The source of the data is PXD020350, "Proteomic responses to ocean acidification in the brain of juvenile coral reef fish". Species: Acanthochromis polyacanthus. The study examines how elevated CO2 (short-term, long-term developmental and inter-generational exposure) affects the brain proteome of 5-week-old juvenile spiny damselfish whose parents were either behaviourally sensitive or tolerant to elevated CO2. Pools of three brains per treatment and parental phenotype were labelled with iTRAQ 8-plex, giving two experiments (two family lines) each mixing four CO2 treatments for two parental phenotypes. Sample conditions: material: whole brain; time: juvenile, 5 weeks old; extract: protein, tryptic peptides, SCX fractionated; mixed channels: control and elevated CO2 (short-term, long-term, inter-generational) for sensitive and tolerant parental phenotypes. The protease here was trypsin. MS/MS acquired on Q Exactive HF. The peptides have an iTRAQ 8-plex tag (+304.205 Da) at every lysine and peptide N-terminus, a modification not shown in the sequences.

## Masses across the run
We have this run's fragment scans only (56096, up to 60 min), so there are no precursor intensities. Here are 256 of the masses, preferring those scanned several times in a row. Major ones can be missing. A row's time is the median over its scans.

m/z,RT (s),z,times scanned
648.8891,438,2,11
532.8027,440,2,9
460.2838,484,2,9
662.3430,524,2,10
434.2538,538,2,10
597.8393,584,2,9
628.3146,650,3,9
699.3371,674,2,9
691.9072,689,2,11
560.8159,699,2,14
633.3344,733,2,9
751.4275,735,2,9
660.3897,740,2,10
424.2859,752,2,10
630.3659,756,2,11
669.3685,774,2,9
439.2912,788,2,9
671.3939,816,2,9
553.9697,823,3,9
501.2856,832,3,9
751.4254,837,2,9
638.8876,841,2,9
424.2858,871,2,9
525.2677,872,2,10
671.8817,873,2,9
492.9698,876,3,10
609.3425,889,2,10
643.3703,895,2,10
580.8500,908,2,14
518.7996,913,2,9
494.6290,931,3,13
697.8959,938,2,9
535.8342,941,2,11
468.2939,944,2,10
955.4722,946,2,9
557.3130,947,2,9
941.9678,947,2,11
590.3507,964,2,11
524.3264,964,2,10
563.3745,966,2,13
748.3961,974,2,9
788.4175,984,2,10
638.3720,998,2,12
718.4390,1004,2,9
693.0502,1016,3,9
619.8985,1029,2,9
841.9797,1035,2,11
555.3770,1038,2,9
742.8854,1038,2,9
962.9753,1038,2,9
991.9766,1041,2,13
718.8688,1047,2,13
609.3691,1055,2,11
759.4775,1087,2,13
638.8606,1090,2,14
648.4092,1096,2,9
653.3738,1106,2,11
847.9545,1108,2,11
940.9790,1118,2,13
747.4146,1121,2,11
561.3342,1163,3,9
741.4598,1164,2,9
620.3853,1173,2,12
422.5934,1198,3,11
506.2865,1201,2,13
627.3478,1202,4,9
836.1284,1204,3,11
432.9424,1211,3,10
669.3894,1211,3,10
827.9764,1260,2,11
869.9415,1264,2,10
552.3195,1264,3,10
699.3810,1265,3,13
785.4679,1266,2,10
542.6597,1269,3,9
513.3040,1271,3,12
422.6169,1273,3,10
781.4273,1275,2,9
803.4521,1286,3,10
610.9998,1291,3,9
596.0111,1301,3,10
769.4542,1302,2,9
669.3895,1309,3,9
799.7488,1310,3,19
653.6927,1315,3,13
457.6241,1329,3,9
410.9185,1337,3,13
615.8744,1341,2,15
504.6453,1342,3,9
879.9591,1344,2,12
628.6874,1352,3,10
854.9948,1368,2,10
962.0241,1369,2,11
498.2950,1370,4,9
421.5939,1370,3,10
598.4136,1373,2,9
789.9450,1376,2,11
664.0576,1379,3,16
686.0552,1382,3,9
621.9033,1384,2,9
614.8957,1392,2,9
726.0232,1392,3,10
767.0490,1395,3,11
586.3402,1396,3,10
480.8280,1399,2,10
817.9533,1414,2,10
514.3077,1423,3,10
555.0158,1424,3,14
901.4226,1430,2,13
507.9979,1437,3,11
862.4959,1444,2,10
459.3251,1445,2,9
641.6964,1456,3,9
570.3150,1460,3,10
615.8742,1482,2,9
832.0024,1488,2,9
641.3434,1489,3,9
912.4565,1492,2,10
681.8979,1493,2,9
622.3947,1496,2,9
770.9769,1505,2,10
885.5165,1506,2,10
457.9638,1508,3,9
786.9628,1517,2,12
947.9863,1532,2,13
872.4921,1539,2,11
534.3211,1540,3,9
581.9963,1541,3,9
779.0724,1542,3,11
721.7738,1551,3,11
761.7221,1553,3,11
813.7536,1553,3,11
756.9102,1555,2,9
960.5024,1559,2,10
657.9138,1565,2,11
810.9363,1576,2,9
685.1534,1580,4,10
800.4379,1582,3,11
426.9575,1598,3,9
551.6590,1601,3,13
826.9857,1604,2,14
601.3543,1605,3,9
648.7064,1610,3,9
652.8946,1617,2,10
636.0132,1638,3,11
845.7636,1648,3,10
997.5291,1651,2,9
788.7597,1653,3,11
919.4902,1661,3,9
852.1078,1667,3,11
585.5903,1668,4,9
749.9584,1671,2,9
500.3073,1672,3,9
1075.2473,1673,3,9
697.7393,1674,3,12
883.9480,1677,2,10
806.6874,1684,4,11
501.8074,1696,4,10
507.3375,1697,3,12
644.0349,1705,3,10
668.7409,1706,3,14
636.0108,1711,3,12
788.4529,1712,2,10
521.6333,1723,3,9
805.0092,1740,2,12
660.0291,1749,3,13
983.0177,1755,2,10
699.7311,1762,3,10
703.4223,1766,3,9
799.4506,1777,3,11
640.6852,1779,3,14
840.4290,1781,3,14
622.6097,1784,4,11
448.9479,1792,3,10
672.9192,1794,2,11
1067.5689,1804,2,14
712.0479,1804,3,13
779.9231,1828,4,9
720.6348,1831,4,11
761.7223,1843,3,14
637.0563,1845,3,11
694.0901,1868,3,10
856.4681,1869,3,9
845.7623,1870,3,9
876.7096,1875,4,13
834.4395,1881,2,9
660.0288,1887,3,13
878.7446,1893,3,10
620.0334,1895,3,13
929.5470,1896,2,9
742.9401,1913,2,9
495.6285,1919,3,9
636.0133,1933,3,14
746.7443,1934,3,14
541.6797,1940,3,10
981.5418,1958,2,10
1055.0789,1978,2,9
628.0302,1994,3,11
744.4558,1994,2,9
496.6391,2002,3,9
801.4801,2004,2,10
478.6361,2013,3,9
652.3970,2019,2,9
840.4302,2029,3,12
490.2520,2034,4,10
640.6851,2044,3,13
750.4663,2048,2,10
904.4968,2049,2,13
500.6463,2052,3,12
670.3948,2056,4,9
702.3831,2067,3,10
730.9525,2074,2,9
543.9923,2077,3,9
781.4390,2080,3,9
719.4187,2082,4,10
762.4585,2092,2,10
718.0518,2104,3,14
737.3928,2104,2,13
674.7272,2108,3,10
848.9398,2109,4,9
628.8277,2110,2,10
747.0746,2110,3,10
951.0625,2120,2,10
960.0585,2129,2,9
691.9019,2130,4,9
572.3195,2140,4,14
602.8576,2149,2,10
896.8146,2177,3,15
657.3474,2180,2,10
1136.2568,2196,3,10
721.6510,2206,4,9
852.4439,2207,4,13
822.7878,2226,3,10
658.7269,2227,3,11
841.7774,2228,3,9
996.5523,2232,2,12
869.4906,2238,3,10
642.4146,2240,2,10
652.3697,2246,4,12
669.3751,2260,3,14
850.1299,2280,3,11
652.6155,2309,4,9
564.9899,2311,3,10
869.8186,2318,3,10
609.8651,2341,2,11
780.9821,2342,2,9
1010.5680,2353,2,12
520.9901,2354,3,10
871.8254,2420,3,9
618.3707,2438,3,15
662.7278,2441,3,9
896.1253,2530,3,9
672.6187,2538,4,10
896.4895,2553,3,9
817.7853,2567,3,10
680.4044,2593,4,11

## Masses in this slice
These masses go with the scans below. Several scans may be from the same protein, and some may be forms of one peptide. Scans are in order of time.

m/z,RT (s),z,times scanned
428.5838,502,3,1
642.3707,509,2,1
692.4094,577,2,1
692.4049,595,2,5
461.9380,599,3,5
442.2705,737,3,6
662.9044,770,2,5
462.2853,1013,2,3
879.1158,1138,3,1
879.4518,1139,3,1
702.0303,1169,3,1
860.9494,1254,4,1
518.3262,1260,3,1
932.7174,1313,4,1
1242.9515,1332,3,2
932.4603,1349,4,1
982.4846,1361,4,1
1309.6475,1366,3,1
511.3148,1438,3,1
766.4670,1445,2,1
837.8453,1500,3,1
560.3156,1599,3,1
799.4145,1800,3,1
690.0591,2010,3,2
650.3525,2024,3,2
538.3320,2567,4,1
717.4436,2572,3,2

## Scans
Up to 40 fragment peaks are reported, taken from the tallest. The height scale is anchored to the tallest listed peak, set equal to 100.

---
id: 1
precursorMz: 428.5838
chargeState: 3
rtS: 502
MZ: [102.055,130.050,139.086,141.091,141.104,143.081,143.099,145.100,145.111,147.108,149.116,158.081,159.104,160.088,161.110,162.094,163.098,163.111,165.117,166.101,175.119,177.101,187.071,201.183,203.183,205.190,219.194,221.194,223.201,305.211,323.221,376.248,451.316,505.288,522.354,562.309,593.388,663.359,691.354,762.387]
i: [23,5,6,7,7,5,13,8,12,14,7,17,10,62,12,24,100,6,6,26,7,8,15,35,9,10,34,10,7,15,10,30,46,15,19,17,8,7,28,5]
Proposed sequence: AEGEAAK, firm
Matched peaks: 451.316 is y1+ | 522.354 is y2+ | 593.388 is y3+ | 376.248 is b1+ | 505.288 is b2+ | 562.309 is b3+ | 691.354 is b4+ | 762.387 is b5+ | 663.359 is a4+ | 102.055 is immonium E | 305.211 is intact tag

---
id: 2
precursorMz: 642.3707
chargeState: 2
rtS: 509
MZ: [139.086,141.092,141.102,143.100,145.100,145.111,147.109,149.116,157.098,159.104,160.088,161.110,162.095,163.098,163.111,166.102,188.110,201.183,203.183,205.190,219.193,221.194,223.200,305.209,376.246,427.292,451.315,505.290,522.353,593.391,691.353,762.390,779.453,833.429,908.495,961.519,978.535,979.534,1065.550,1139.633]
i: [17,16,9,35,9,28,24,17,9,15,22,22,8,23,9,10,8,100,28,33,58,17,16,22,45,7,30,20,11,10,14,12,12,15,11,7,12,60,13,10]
Same neutral mass as scan 1, at another charge and at about the same time. Recurring here: that scan's b1+, b2+, b4+, b5+, y1+, y2+ and y3+.
Proposed sequence: AEGEAAK, firm
Matched peaks: 451.315 is y1+ | 522.353 is y2+ | 593.391 is y3+ | 779.453 is y5+ | 908.495 is y6+ | 376.246 is b1+ | 505.290 is b2+ | 691.353 is b4+ | 762.390 is b5+ | 833.429 is b6+ | 305.209 is intact tag

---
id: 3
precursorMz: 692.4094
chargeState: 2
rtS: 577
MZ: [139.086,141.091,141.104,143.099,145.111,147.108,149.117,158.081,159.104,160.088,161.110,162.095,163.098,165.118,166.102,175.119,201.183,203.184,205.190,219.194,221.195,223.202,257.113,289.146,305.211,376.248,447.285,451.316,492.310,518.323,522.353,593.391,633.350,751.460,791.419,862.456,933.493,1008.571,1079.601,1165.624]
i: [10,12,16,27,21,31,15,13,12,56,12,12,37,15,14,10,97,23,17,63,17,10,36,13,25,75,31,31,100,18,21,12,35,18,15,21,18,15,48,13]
Proposed sequence: AAADSAAAK, good
Matched peaks: 451.316 is y1+ | 522.353 is y2+ | 593.391 is y3+ | 751.460 is y5+ | 376.248 is b1+ | 447.285 is b2+ | 518.323 is b3+ | 633.350 is b4+ | 791.419 is b6+ | 862.456 is b7+ | 933.493 is b8+ | 305.211 is intact tag

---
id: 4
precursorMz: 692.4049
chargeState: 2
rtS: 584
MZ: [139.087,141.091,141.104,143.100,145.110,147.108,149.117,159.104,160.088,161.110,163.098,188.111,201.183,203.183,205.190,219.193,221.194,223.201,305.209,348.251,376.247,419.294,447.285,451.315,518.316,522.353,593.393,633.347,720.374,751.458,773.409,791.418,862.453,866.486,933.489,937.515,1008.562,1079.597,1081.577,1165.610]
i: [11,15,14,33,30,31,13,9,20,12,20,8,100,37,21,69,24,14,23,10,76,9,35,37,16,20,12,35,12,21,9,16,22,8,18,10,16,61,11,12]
Same precursor as scan 3 and at about the same time. The peaks in common include that scan's b4+, b6+, b7+, b8+, y1+, y2+, y3+ and y5+.
Proposed sequence: AAADSAAAK, firm
Matched peaks: 451.315 is y1+ | 522.353 is y2+ | 593.393 is y3+ | 751.458 is y5+ | 866.486 is y6+ | 937.515 is y7+ | 1008.562 is y8+ | 376.247 is b1+ | 447.285 is b2+ | 518.316 is b3+ | 633.347 is b4+ | 720.374 is b5+ | 791.418 is b6+ | 862.453 is b7+ | 933.489 is b8+ | 773.409 is b6-H2O+ | 348.251 is a1+ | 419.294 is a2+ | 305.209 is intact tag

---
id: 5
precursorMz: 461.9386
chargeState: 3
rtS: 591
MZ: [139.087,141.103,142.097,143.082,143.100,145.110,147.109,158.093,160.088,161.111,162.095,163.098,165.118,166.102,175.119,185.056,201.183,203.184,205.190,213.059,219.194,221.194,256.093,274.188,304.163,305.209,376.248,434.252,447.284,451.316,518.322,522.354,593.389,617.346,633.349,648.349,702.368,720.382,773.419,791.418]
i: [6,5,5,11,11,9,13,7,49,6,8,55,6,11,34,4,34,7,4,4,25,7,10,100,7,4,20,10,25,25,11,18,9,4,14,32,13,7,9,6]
The same neutral mass as scan 4, at another charge and at about the same time. The peaks in common include scan 4's b2+, b3+, b4+, b5+, b6+, y1+, y2+ and y3+.
Proposed sequence: AAADSAAAK, firm
Matched peaks: 451.316 is y1+ | 522.354 is y2+ | 593.389 is y3+ | 376.248 is b1+ | 447.284 is b2+ | 518.322 is b3+ | 633.349 is b4+ | 720.382 is b5+ | 791.418 is b6+ | 702.368 is b5-H2O+ | 305.209 is intact tag

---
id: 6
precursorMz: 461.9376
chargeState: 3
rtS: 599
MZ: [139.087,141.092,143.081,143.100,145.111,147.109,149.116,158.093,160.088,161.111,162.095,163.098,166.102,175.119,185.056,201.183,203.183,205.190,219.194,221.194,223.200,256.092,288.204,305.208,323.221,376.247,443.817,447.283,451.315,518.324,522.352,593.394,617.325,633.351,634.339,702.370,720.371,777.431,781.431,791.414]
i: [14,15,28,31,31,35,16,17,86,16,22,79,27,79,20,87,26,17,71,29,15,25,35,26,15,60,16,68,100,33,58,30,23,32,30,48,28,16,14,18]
Same precursor as scan 5 and at about the same time. Recurring here: that scan's b2+, b3+, b4+, b5+, b6+, y1+, y2+ and y3+.
Proposed sequence: AAADSAAAK, firm
Matched peaks: 451.315 is y1+ | 522.352 is y2+ | 593.394 is y3+ | 376.247 is b1+ | 447.283 is b2+ | 518.324 is b3+ | 633.351 is b4+ | 720.371 is b5+ | 791.414 is b6+ | 702.370 is b5-H2O+

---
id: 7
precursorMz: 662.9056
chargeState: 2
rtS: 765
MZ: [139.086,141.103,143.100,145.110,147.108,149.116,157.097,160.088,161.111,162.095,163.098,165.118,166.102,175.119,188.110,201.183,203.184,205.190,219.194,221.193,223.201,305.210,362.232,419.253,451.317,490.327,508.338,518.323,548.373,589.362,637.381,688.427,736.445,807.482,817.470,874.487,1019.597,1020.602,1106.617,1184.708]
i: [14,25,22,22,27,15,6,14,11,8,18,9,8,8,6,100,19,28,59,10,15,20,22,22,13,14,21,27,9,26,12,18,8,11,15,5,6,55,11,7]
Proposed sequence: GGVAVEGK, firm
Matched peaks: 451.317 is y1+ | 508.338 is y2+ | 637.381 is y3+ | 736.445 is y4+ | 807.482 is y5+ | 362.232 is b1+ | 419.253 is b2+ | 518.323 is b3+ | 589.362 is b4+ | 688.427 is b5+ | 817.470 is b6+ | 874.487 is b7+ | 490.327 is a3+ | 305.210 is intact tag

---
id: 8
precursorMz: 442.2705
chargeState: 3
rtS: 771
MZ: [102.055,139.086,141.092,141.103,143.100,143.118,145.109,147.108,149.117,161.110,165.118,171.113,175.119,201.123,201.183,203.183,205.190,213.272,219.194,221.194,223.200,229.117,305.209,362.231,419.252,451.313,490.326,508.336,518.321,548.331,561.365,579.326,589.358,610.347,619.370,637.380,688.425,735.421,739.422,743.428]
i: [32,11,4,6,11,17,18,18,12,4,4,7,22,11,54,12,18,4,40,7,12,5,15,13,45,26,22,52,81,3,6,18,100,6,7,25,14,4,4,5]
The same neutral mass as scan 7, in a different charge state and at about the same time. The peaks in common include that scan's b1+, b2+, b3+, b4+, b5+, y1+, y2+ and y3+.
Proposed sequence: GGVAVEGK, firm
Matched peaks: 451.313 is y1+ | 508.336 is y2+ | 637.380 is y3+ | 362.231 is b1+ | 419.252 is b2+ | 518.321 is b3+ | 589.358 is b4+ | 688.425 is b5+ | 619.370 is y3-H2O+ | 490.326 is a3+ | 561.365 is a4+ | 143.118 is int(VA-CO) | 171.113 is int(VA) | 201.123 is int(VE-CO) | 229.117 is int(VE) | 102.055 is immonium E | 305.209 is intact tag

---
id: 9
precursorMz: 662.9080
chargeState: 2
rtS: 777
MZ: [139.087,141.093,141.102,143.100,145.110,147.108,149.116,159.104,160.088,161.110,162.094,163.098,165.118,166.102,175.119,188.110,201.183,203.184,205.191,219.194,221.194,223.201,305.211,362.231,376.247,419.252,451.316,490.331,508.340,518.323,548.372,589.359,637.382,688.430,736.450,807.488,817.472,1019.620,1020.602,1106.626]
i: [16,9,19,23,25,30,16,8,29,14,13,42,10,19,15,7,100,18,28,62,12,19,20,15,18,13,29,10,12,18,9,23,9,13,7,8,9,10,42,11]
Same precursor as scan 7 and at about the same time. Recurring here: scan 7's b4+, b5+, b6+, y1+, y2+, y3+, y4+ and y5+.
Proposed sequence: GGVAVEGK, firm
Matched peaks: 451.316 is y1+ | 508.340 is y2+ | 637.382 is y3+ | 736.450 is y4+ | 807.488 is y5+ | 362.231 is b1+ | 419.252 is b2+ | 518.323 is b3+ | 589.359 is b4+ | 688.430 is b5+ | 817.472 is b6+ | 490.331 is a3+ | 305.211 is intact tag

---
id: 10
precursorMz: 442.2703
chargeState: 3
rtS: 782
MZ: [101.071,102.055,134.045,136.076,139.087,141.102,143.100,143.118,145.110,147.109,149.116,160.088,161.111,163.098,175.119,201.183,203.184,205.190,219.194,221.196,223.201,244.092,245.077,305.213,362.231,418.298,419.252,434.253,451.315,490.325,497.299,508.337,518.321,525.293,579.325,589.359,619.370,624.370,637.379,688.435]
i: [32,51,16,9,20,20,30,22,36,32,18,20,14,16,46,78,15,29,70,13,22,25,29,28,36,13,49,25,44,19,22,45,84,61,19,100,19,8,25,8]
Same precursor as scan 8 and at about the same time. Recurring here: scan 8's b1+, b2+, b3+, b4+, b5+, y1+, y2+ and y3+.
Proposed sequence: GGVAVEGK, firm
Matched peaks: 451.315 is y1+ | 508.337 is y2+ | 637.379 is y3+ | 362.231 is b1+ | 419.252 is b2+ | 518.321 is b3+ | 589.359 is b4+ | 688.435 is b5+ | 619.370 is y3-H2O+ | 490.325 is a3+ | 102.055 is immonium E | 305.213 is intact tag

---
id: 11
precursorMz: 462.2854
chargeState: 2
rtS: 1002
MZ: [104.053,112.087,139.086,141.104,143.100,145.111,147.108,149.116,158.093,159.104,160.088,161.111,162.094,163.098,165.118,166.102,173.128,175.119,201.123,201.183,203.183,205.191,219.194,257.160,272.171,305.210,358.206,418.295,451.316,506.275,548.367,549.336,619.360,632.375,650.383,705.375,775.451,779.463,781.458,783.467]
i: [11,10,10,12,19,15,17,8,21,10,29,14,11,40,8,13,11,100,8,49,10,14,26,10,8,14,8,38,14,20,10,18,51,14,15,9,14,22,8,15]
Proposed sequence: no confident match

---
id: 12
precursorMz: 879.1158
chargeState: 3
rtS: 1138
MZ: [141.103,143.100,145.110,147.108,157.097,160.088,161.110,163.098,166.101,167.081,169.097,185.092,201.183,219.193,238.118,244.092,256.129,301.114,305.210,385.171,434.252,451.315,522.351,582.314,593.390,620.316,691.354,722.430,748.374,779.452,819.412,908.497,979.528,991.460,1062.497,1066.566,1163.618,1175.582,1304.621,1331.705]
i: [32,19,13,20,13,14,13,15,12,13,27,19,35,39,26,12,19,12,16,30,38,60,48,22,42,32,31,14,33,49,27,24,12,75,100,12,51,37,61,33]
Relative to scan 1, this peptide measures about 1351.60 Da heavier. Shared peaks include scan 1's y1+, y2+ and y3+.
Proposed sequence: EGEAGAGDAIEPAPSAEGEAAK, firm
Matched peaks: 451.315 is y1+ | 522.351 is y2+ | 593.390 is y3+ | 722.430 is y4+ | 779.452 is y5+ | 908.497 is y6+ | 979.528 is y7+ | 1066.566 is y8+ | 1163.618 is y9+ | 582.314 is y9++ | 1331.705 is y11+ | 434.252 is b1+ | 620.316 is b3+ | 691.354 is b4+ | 748.374 is b5+ | 819.412 is b6+ | 991.460 is b8+ | 1062.497 is b9+ | 1175.582 is b10+ | 1304.621 is b11+ | 141.103 is int(PA-CO) | 157.097 is int(PS-CO) | 167.081 is int(PS-H2O) | 169.097 is int(PA) | 185.092 is int(PS) | 238.118 is int(APS-H2O) | 244.092 is int(AGD) | 256.129 is int(APS) | 301.114 is int(GAGD) | 385.171 is int(PSAE) | 305.210 is intact tag

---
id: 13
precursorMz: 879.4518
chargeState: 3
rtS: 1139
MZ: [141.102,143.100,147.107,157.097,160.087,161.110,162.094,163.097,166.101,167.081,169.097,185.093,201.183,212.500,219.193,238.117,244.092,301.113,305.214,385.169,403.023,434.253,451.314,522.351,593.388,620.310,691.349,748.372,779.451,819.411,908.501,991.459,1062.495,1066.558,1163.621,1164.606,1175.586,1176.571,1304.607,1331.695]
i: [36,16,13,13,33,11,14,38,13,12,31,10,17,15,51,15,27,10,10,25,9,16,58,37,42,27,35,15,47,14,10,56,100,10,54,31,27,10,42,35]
Proposed sequence: EGEAGAGDAIEPAPSAEGEAAK isolated at M+1, firm
Matched peaks: 451.314 is y1+ | 522.351 is y2+ | 593.388 is y3+ | 779.451 is y5+ | 908.501 is y6+ | 1066.558 is y8+ | 1163.621 is y9+ | 1331.695 is y11+ | 434.253 is b1+ | 620.310 is b3+ | 691.349 is b4+ | 748.372 is b5+ | 819.411 is b6+ | 991.459 is b8+ | 1062.495 is b9+ | 1175.586 is b10+ | 1304.607 is b11+ | 141.102 is int(PA-CO) | 169.097 is int(PA) | 244.092 is int(AGD) | 301.113 is int(GAGD) | 385.169 is int(PSAE)

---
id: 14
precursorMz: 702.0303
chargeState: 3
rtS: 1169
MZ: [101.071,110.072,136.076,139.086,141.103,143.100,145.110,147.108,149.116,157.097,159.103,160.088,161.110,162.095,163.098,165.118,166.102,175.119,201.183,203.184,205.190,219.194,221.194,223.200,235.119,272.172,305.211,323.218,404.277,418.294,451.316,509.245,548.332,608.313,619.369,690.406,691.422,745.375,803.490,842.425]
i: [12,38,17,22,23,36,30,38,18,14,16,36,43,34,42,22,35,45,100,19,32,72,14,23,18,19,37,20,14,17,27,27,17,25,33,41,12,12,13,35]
Proposed sequence: GSVAAITDDQPHVGNYR, firm
Matched peaks: 175.119 is y1+ | 509.245 is y4+ | 608.313 is y5+ | 745.375 is y6+ | 842.425 is y7+ | 548.332 is b3+ | 619.369 is b4+ | 690.406 is b5+ | 803.490 is b6+ | 101.071 is immonium Q | 110.072 is immonium H | 136.076 is immonium Y | 305.211 is intact tag

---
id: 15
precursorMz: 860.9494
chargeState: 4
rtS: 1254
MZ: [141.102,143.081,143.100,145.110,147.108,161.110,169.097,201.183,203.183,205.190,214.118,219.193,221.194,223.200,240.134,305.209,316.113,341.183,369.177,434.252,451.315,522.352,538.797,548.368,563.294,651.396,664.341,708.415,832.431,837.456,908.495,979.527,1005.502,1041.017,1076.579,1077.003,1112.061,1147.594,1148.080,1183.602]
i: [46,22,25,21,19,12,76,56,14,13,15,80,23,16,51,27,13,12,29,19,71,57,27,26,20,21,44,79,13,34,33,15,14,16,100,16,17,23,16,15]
Proposed sequence: EETPATEAKEDEAAAAAAPAAEGEAK, firm
Matched peaks: 451.315 is y1+ | 522.352 is y2+ | 651.396 is y3+ | 708.415 is y4+ | 837.456 is y5+ | 908.495 is y6+ | 979.527 is y7+ | 1076.579 is y8+ | 538.797 is y8++ | 434.252 is b1+ | 563.294 is b2+ | 664.341 is b3+ | 832.431 is b5+ | 1005.502 is b13++ | 1041.017 is b14++ | 1112.061 is b16++ | 1147.594 is precursor+++ | 141.102 is int(PA-CO) | 143.081 is int(AA) | 169.097 is int(PA) | 214.118 is int(AAA) | 240.134 is int(AAP) | 316.113 is int(DEA) | 369.177 is int(PAAE) | 305.209 is intact tag

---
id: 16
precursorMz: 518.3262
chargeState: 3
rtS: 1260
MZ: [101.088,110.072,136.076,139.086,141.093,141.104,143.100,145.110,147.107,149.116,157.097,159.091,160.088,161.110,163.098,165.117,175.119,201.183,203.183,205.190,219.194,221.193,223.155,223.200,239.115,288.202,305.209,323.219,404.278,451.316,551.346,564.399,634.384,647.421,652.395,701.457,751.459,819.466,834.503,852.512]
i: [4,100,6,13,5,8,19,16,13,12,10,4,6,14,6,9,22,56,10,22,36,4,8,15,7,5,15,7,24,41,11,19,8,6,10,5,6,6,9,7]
Proposed sequence: VFTVTHIK, firm
Matched peaks: 451.316 is y1+ | 564.399 is y2+ | 701.457 is y3+ | 404.278 is b1+ | 551.346 is b2+ | 652.395 is b3+ | 751.459 is b4+ | 852.512 is b5+ | 634.384 is b3-H2O+ | 834.503 is b5-H2O+ | 110.072 is immonium H | 305.209 is intact tag

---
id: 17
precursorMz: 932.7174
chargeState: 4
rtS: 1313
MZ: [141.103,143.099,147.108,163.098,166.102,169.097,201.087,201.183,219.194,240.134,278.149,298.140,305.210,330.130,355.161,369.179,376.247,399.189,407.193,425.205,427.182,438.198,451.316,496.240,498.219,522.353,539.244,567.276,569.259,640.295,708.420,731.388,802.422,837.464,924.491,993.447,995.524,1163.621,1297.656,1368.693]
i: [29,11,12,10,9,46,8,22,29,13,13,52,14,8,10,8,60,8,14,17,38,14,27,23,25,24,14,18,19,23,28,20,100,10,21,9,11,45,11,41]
Proposed sequence: APEEAPPTEAAPAEEAAAPAEGTTPAASEGEAK isolated at M+1, good
Matched peaks: 451.316 is y1+ | 522.353 is y2+ | 708.420 is y4+ | 837.464 is y5+ | 924.491 is y6+ | 995.524 is y7+ | 1163.621 is y9+ | 376.247 is b1+ | 731.388 is b4+ | 802.422 is b5+ | 1297.656 is b10+ | 1368.693 is b11+ | 141.103 is int(AP-CO) | 169.097 is int(AP) | 201.087 is int(EA) | 240.134 is int(AAP) | 298.140 is int(EAP) | 330.130 is int(EEA) | 355.161 is int(PAEG) | 369.179 is int(EAAP) | 399.189 is int(PTEA) | 425.205 is int(PPTE) | 427.182 is int(PEEA) | 496.240 is int(PPTEA) | 498.219 is int(PAEEA) | 567.276 is int(PPTEAA) | 569.259 is int(PAEEAA) | 305.210 is intact tag

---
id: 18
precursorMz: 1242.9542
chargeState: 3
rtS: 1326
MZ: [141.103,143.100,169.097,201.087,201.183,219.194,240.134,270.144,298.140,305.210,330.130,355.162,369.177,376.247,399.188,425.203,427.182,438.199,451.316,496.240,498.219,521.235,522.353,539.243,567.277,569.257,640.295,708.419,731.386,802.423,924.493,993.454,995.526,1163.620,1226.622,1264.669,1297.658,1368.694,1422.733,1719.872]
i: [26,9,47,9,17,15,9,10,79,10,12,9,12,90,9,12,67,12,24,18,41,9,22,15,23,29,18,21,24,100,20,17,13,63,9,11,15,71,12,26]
Proposed sequence: APEEAPPTEAAPAEEAAAPAEGTTPAASEGEAK, good
Matched peaks: 451.316 is y1+ | 522.353 is y2+ | 708.419 is y4+ | 924.493 is y6+ | 995.526 is y7+ | 1163.620 is y9+ | 1264.669 is y10+ | 1422.733 is y12+ | 1719.872 is y15+ | 376.247 is b1+ | 731.386 is b4+ | 802.423 is b5+ | 1226.622 is b9+ | 1297.658 is b10+ | 1368.694 is b11+ | 141.103 is int(AP-CO) | 169.097 is int(AP) | 201.087 is int(EA) | 240.134 is int(AAP) | 270.144 is int(TPA) | 298.140 is int(EAP) | 330.130 is int(EEA) | 355.162 is int(PAEG) | 369.177 is int(EAAP) | 399.188 is int(PTEA) | 425.203 is int(PPTE) | 427.182 is int(PEEA) | 496.240 is int(PPTEA) | 498.219 is int(PAEEA) | 567.277 is int(PPTEAA) | 569.257 is int(PAEEAA) | 305.210 is intact tag

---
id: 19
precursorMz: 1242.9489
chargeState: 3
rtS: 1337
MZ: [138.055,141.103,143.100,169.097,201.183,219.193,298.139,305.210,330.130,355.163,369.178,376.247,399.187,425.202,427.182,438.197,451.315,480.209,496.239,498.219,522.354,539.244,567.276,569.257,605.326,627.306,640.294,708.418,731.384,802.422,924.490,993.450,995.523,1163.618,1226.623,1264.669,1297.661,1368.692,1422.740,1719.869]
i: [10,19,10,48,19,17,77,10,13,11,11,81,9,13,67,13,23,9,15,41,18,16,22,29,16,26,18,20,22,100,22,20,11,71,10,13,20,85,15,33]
Same precursor as scan 18 and at about the same time. Shared peaks include scan 18's y2+, y4+, y6+, y7+, y9+, y10+, y12+ and y15+.
Proposed sequence: APEEAPPTEAAPAEEAAAPAEGTTPAASEGEAK, good
Matched peaks: 451.315 is y1+ | 522.354 is y2+ | 708.418 is y4+ | 924.490 is y6+ | 995.523 is y7+ | 1163.618 is y9+ | 1264.669 is y10+ | 1422.740 is y12+ | 1719.869 is y15+ | 376.247 is b1+ | 731.384 is b4+ | 802.422 is b5+ | 1226.623 is b9+ | 1297.661 is b10+ | 1368.692 is b11+ | 141.103 is int(AP-CO) | 169.097 is int(AP) | 298.139 is int(EAP) | 330.130 is int(EEA) | 355.163 is int(PAEG) | 369.178 is int(EAAP) | 399.187 is int(PTEA) | 425.202 is int(PPTE) | 427.182 is int(PEEA) | 496.239 is int(PPTEA) | 498.219 is int(PAEEA) | 567.276 is int(PPTEAA) | 569.257 is int(PAEEAA) | 305.210 is intact tag

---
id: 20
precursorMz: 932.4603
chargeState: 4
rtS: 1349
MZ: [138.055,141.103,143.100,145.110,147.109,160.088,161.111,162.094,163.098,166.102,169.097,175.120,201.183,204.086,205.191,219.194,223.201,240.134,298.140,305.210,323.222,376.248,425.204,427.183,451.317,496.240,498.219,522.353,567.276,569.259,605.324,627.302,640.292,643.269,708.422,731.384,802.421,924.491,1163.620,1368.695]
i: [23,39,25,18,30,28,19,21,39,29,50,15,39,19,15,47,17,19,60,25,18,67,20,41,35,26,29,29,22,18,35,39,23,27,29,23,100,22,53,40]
Same neutral mass as scan 19, at another charge and at about the same time. The peaks in common include that scan's b4+, b5+, b11+, y1+, y2+, y4+, y6+ and y9+.
Proposed sequence: APEEAPPTEAAPAEEAAAPAEGTTPAASEGEAK, good
Matched peaks: 451.317 is y1+ | 522.353 is y2+ | 708.422 is y4+ | 924.491 is y6+ | 1163.620 is y9+ | 376.248 is b1+ | 731.384 is b4+ | 802.421 is b5+ | 1368.695 is b11+ | 240.134 is int(AAP) | 298.140 is int(EAP) | 425.204 is int(PPTE) | 427.183 is int(PEEA) | 496.240 is int(PPTEA) | 498.219 is int(PAEEA) | 567.276 is int(PPTEAA) | 305.210 is intact tag

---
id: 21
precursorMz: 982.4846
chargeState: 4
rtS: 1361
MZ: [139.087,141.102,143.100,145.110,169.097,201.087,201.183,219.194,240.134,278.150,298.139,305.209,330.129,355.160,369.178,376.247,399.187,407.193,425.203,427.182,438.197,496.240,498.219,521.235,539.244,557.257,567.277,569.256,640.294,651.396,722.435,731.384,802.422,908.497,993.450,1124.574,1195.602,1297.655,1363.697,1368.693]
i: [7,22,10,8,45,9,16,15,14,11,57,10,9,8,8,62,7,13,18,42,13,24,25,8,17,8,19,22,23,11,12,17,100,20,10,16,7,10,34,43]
Compared with scan 18, this peptide measures about 200.07 Da heavier. Shared peaks include scan 18's b1+, b4+, b5+, b10+ and b11+. Shifted by that mass: that scan's y1+ to 651.396 (y3+ here), y2+ to 722.435 (y4+ here), y4+ to 908.497 (y6+ here), y6+ to 1124.574 (y8+ here), y7+ to 1195.602 (y9+ here).
Proposed sequence: APEEAPPTEAAPAEEAAAPAEGTTPAASEGEAKAE, good
Matched peaks: 651.396 is y3+ | 722.435 is y4+ | 908.497 is y6+ | 1124.574 is y8+ | 1195.602 is y9+ | 1363.697 is y11+ | 376.247 is b1+ | 731.384 is b4+ | 802.422 is b5+ | 1297.655 is b10+ | 1368.693 is b11+ | 201.087 is y2-H2O+ | 141.102 is int(AP-CO) | 169.097 is int(AP) | 240.134 is int(AAP) | 298.139 is int(EAP) | 330.129 is int(EEA) | 355.160 is int(PAEG) | 369.178 is int(EAAP) | 399.187 is int(PTEA) | 425.203 is int(PPTE) | 427.182 is int(PEEA) | 496.240 is int(PPTEA) | 498.219 is int(PAEEA) | 557.257 is int(PAEGTT) | 567.277 is int(PPTEAA) | 569.256 is int(PAEEAA) | 305.209 is intact tag

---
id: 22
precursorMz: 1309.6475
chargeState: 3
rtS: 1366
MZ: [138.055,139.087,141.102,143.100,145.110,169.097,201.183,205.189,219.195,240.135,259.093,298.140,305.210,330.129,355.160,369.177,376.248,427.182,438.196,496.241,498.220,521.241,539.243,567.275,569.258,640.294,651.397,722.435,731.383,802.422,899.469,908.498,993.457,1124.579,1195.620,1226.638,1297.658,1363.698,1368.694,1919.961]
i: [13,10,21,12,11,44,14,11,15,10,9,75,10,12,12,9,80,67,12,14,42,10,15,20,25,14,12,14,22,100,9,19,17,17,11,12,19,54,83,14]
The same neutral mass as scan 21, at another charge and at about the same time. Shared peaks include scan 21's b10+, b11+, y3+, y4+, y6+, y8+, y9+ and y11+.
Proposed sequence: APEEAPPTEAAPAEEAAAPAEGTTPAASEGEAKAE, good
Matched peaks: 651.397 is y3+ | 722.435 is y4+ | 908.498 is y6+ | 1124.579 is y8+ | 1195.620 is y9+ | 1363.698 is y11+ | 1919.961 is y17+ | 376.248 is b1+ | 731.383 is b4+ | 802.422 is b5+ | 899.469 is b6+ | 1226.638 is b9+ | 1297.658 is b10+ | 1368.694 is b11+ | 141.102 is int(AP-CO) | 169.097 is int(AP) | 240.135 is int(AAP) | 259.093 is int(EE) | 298.140 is int(EAP) | 330.129 is int(EEA) | 355.160 is int(PAEG) | 369.177 is int(EAAP) | 427.182 is int(PEEA) | 496.241 is int(PPTEA) | 498.220 is int(PAEEA) | 567.275 is int(PPTEAA) | 569.258 is int(PAEEAA) | 305.210 is intact tag

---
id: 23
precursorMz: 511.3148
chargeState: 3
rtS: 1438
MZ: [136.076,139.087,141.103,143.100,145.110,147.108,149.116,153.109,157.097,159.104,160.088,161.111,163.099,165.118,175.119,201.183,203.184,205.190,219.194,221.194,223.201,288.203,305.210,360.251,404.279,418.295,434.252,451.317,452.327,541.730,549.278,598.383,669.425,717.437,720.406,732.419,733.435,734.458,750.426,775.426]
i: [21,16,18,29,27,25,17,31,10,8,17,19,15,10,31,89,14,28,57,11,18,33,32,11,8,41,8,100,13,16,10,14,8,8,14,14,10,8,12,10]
Proposed sequence: ISGTSIAFK, firm
Matched peaks: 451.317 is y1+ | 598.383 is y2+ | 669.425 is y3+ | 418.295 is b1+ | 750.426 is b5+ | 732.419 is b5-H2O+ | 305.210 is intact tag

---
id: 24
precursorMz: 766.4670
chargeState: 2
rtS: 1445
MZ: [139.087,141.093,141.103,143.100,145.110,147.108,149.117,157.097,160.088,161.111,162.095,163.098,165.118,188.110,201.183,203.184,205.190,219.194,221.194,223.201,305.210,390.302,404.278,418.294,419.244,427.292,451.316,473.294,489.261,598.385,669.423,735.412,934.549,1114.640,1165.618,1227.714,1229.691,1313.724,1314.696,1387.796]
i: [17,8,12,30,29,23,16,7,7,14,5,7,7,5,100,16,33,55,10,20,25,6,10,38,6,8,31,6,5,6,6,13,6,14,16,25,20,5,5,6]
The same neutral mass as scan 23, at another charge and at about the same time. Shared peaks include scan 23's b1+, y1+, y2+ and y3+.
Proposed sequence: ISGTSIAFK, firm
Matched peaks: 451.316 is y1+ | 598.385 is y2+ | 669.423 is y3+ | 1114.640 is y8+ | 418.294 is b1+ | 934.549 is b7+ | 390.302 is a1+ | 305.210 is intact tag

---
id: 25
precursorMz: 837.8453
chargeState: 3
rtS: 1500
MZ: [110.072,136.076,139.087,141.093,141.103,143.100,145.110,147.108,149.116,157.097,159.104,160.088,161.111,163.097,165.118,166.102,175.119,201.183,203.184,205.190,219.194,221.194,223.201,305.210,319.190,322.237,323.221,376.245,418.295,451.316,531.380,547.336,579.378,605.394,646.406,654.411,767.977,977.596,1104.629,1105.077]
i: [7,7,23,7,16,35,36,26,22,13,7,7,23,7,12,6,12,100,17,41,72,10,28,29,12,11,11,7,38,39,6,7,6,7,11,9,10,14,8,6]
Proposed sequence: IIDKTQLNPTSLQK, firm
Matched peaks: 451.316 is y1+ | 579.378 is y2+ | 977.596 is y6+ | 418.295 is b1+ | 531.380 is b2+ | 646.406 is b3+ | 654.411 is b6++ | 767.977 is b8++ | 305.210 is intact tag

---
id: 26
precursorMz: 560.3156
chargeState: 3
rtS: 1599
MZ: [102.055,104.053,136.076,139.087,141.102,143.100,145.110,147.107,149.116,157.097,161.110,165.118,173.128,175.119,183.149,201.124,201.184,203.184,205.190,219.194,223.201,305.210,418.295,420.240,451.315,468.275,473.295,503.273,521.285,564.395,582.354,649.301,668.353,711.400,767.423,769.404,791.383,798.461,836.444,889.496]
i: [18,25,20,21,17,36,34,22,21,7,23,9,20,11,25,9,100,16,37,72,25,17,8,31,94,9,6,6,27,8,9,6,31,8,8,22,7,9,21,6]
Proposed sequence: DTFVSIEMK isolated at M+1, firm
Matched peaks: 451.315 is y1+ | 582.354 is y2+ | 711.400 is y3+ | 420.240 is b1+ | 521.285 is b2+ | 668.353 is b3+ | 767.423 is b4+ | 503.273 is b2-H2O+ | 836.444 is b5-H2O+ | 102.055 is immonium E | 104.053 is immonium M | 305.210 is intact tag

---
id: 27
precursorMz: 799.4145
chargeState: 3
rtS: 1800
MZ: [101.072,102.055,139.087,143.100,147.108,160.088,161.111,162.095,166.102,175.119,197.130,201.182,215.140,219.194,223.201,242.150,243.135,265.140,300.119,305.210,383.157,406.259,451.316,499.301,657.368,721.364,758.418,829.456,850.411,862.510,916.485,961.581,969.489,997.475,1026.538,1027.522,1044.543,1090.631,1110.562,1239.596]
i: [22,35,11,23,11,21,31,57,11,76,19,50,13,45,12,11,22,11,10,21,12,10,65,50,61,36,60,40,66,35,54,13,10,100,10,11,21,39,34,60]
Proposed sequence: TAEDEFIEIQSATGTPVQR, firm
Matched peaks: 175.119 is y1+ | 499.301 is y4+ | 657.368 is y6+ | 758.418 is y7+ | 829.456 is y8+ | 916.485 is y9+ | 1044.543 is y10+ | 406.259 is b1+ | 721.364 is b4+ | 850.411 is b5+ | 997.475 is b6+ | 1110.562 is b7+ | 1239.596 is b8+ | 1026.538 is y10-H2O+ | 1027.522 is y10-NH3+ | 969.489 is a6+ | 197.130 is int(PV) | 215.140 is int(IE-CO) | 242.150 is int(IQ) | 243.135 is int(IE) | 101.072 is immonium Q | 102.055 is immonium E

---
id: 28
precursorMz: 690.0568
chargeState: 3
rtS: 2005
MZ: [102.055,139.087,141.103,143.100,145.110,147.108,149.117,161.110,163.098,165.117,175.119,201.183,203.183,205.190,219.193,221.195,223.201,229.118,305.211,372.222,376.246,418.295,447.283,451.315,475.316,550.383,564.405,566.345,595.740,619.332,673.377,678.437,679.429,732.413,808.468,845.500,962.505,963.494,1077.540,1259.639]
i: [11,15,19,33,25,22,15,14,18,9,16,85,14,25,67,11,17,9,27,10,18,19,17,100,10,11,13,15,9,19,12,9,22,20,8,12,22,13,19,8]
Proposed sequence: AENLLLDADMNIK, firm
Matched peaks: 451.315 is y1+ | 564.405 is y2+ | 678.437 is y3+ | 376.246 is b1+ | 619.332 is b3+ | 732.413 is b4+ | 845.500 is b5+ | 102.055 is immonium E | 305.211 is intact tag

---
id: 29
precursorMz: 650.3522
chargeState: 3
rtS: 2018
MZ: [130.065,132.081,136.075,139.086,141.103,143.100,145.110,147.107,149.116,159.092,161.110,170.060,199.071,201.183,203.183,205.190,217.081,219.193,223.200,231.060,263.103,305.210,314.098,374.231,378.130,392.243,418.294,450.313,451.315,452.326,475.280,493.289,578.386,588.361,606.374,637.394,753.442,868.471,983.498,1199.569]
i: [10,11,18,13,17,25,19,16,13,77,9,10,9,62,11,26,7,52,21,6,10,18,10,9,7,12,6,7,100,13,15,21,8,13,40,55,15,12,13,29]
Proposed sequence: STIFDDTDLWK, firm
Matched peaks: 451.315 is y1+ | 637.394 is y2+ | 392.243 is b1+ | 493.289 is b2+ | 606.374 is b3+ | 753.442 is b4+ | 868.471 is b5+ | 983.498 is b6+ | 1199.569 is b8+ | 475.280 is b2-H2O+ | 588.361 is b3-H2O+ | 199.071 is int(DT-H2O) | 217.081 is int(DT) | 231.060 is int(DD) | 263.103 is int(FD) | 378.130 is int(FDD) | 159.092 is immonium W | 305.210 is intact tag

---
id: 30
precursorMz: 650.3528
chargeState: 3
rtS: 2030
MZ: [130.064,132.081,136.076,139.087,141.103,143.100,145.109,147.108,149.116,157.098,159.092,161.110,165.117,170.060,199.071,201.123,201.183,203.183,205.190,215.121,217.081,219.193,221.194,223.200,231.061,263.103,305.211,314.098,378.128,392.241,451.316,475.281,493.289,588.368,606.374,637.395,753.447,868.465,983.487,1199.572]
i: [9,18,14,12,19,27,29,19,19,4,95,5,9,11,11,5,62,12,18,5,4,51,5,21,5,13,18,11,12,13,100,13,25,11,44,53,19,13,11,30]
The same precursor as scan 29 and at about the same time. Shared peaks include scan 29's b2+, b3+, b4+, b5+, b6+, b8+, y1+ and y2+.
Proposed sequence: STIFDDTDLWK, firm
Matched peaks: 451.316 is y1+ | 637.395 is y2+ | 392.241 is b1+ | 493.289 is b2+ | 606.374 is b3+ | 753.447 is b4+ | 868.465 is b5+ | 983.487 is b6+ | 1199.572 is b8+ | 475.281 is b2-H2O+ | 588.368 is b3-H2O+ | 199.071 is int(DT-H2O) | 217.081 is int(DT) | 231.061 is int(DD) | 263.103 is int(FD) | 378.128 is int(FDD) | 159.092 is immonium W | 305.211 is intact tag

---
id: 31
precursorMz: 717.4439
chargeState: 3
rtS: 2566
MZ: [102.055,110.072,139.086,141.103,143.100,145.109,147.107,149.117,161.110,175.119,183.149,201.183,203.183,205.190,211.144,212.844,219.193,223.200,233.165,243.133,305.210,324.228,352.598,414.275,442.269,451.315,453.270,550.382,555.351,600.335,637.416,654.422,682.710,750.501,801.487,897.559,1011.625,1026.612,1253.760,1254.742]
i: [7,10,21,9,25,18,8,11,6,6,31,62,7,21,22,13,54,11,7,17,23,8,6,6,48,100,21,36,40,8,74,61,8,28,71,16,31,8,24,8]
Proposed sequence: HLVFPLLEFLSVK, firm
Matched peaks: 451.315 is y1+ | 550.382 is y2+ | 637.416 is y3+ | 750.501 is y4+ | 897.559 is y5+ | 1026.612 is y6+ | 442.269 is b1+ | 555.351 is b2+ | 654.422 is b3+ | 801.487 is b4+ | 1011.625 is b6+ | 1253.760 is b8+ | 414.275 is a1+ | 183.149 is int(PL-CO) | 211.144 is int(PL) | 243.133 is int(LE) | 324.228 is int(PLL) | 453.270 is int(PLLE) | 600.335 is int(PLLEF) | 102.055 is immonium E | 110.072 is immonium H | 305.210 is intact tag

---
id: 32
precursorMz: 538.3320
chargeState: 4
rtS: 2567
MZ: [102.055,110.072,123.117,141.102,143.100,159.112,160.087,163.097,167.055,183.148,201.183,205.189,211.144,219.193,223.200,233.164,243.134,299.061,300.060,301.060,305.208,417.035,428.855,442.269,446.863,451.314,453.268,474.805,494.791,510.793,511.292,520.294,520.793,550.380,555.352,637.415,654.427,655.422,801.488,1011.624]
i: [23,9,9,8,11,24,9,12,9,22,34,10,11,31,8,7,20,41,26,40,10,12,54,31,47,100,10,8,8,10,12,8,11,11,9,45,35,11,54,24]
The same neutral mass as scan 31, at another charge and at about the same time. Recurring here: scan 31's b1+, b2+, b4+, b6+, y1+, y2+ and y3+.
Proposed sequence: HLVFPLLEFLSVK, firm
Matched peaks: 451.314 is y1+ | 550.380 is y2+ | 637.415 is y3+ | 442.269 is b1+ | 555.352 is b2+ | 801.488 is b4+ | 1011.624 is b6+ | 453.268 is int(PLLE) | 102.055 is immonium E | 110.072 is immonium H | 305.208 is intact tag

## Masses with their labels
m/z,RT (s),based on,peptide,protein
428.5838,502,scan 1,AEGEAAK,MARCKS-like 1a (A0A3Q1HLK1)
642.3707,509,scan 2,AEGEAAK,MARCKS-like 1a (A0A3Q1HLK1)
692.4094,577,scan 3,AAADSAAAK,MARCKS-like 1a (A0A3Q1HLK1)
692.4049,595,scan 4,AAADSAAAK,MARCKS-like 1a (A0A3Q1HLK1)
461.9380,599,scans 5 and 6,AAADSAAAK,MARCKS-like 1a (A0A3Q1HLK1)
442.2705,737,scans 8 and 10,GGVAVEGK,MARCKS-like 1a (A0A3Q1HLK1)
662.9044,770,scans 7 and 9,GGVAVEGK,MARCKS-like 1a (A0A3Q1HLK1)
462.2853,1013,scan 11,unassigned,-
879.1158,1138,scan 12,EGEAGAGDAIEPAPSAEGEAAK,MARCKS-like 1a (A0A3Q1HLK1)
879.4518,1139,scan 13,EGEAGAGDAIEPAPSAEGEAAK isolated at M+1,MARCKS-like 1a (A0A3Q1HLK1)
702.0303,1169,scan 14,GSVAAITDDQPHVGNYR,MAP/microtubule affinity-regulating kinase 3 (A0A3Q1FPF4)
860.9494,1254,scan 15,EETPATEAKEDEAAAAAAPAAEGEAK,MARCKS-like 1a (A0A3Q1HLK1)
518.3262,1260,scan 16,VFTVTHIK,Synaptic vesicle glycoprotein 2Bb (A0A3Q1FZG3)
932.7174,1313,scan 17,APEEAPPTEAAPAEEAAAPAEGTTPAASEGEAK isolated at M+1,MARCKS-like 1a (A0A3Q1HLK1)
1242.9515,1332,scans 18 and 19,APEEAPPTEAAPAEEAAAPAEGTTPAASEGEAK,MARCKS-like 1a (A0A3Q1HLK1)
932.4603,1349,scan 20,APEEAPPTEAAPAEEAAAPAEGTTPAASEGEAK,MARCKS-like 1a (A0A3Q1HLK1)
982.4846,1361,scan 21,APEEAPPTEAAPAEEAAAPAEGTTPAASEGEAKAE,MARCKS-like 1a (A0A3Q1HLK1)
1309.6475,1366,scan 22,APEEAPPTEAAPAEEAAAPAEGTTPAASEGEAKAE,MARCKS-like 1a (A0A3Q1HLK1)
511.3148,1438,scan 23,ISGTSIAFK,MAP/microtubule affinity-regulating kinase 3 (A0A3Q1FPF4)
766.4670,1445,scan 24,ISGTSIAFK,MAP/microtubule affinity-regulating kinase 3 (A0A3Q1FPF4)
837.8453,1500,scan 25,IIDKTQLNPTSLQK,MAP/microtubule affinity-regulating kinase 3 (A0A3Q1FPF4)
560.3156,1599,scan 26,DTFVSIEMK isolated at M+1,Synaptic vesicle glycoprotein 2Bb (A0A3Q1FZG3)
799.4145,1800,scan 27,TAEDEFIEIQSATGTPVQR,Synaptic vesicle glycoprotein 2Bb (A0A3Q1FZG3)
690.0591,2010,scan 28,AENLLLDADMNIK,MAP/microtubule affinity-regulating kinase 3 (A0A3Q1FPF4)
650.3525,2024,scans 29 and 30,STIFDDTDLWK,Synaptic vesicle glycoprotein 2Bb (A0A3Q1FZG3)
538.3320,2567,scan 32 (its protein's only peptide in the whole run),HLVFPLLEFLSVK,EIF3E (rests on one peptide)
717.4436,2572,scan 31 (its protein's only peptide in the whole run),HLVFPLLEFLSVK,EIF3E (rests on one peptide)

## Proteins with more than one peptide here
- Scans 1, 2, 3, 4, 5, 6, 7, 8, 9, 10, 12, 13, 15, 17, 18, 19, 20, 21 and 22: 7 peptides of MARCKS-like 1a (A0A3Q1HLK1). These scans cover residues 8-24, 61-82 and 145-205 of its 205 residues.
- Scans 14, 23, 24, 25 and 28: 4 peptides of MAP/microtubule affinity-regulating kinase 3 (A0A3Q1FPF4). These scans cover residues 46-62, 91-104, 186-198 and 735-743 of its 755 residues.
- Scans 16, 26, 27, 29 and 30: 4 peptides of Synaptic vesicle glycoprotein 2Bb (A0A3Q1FZG3). These scans cover residues 338-345, 349-367, 462-470 and 501-511 of its 688 residues.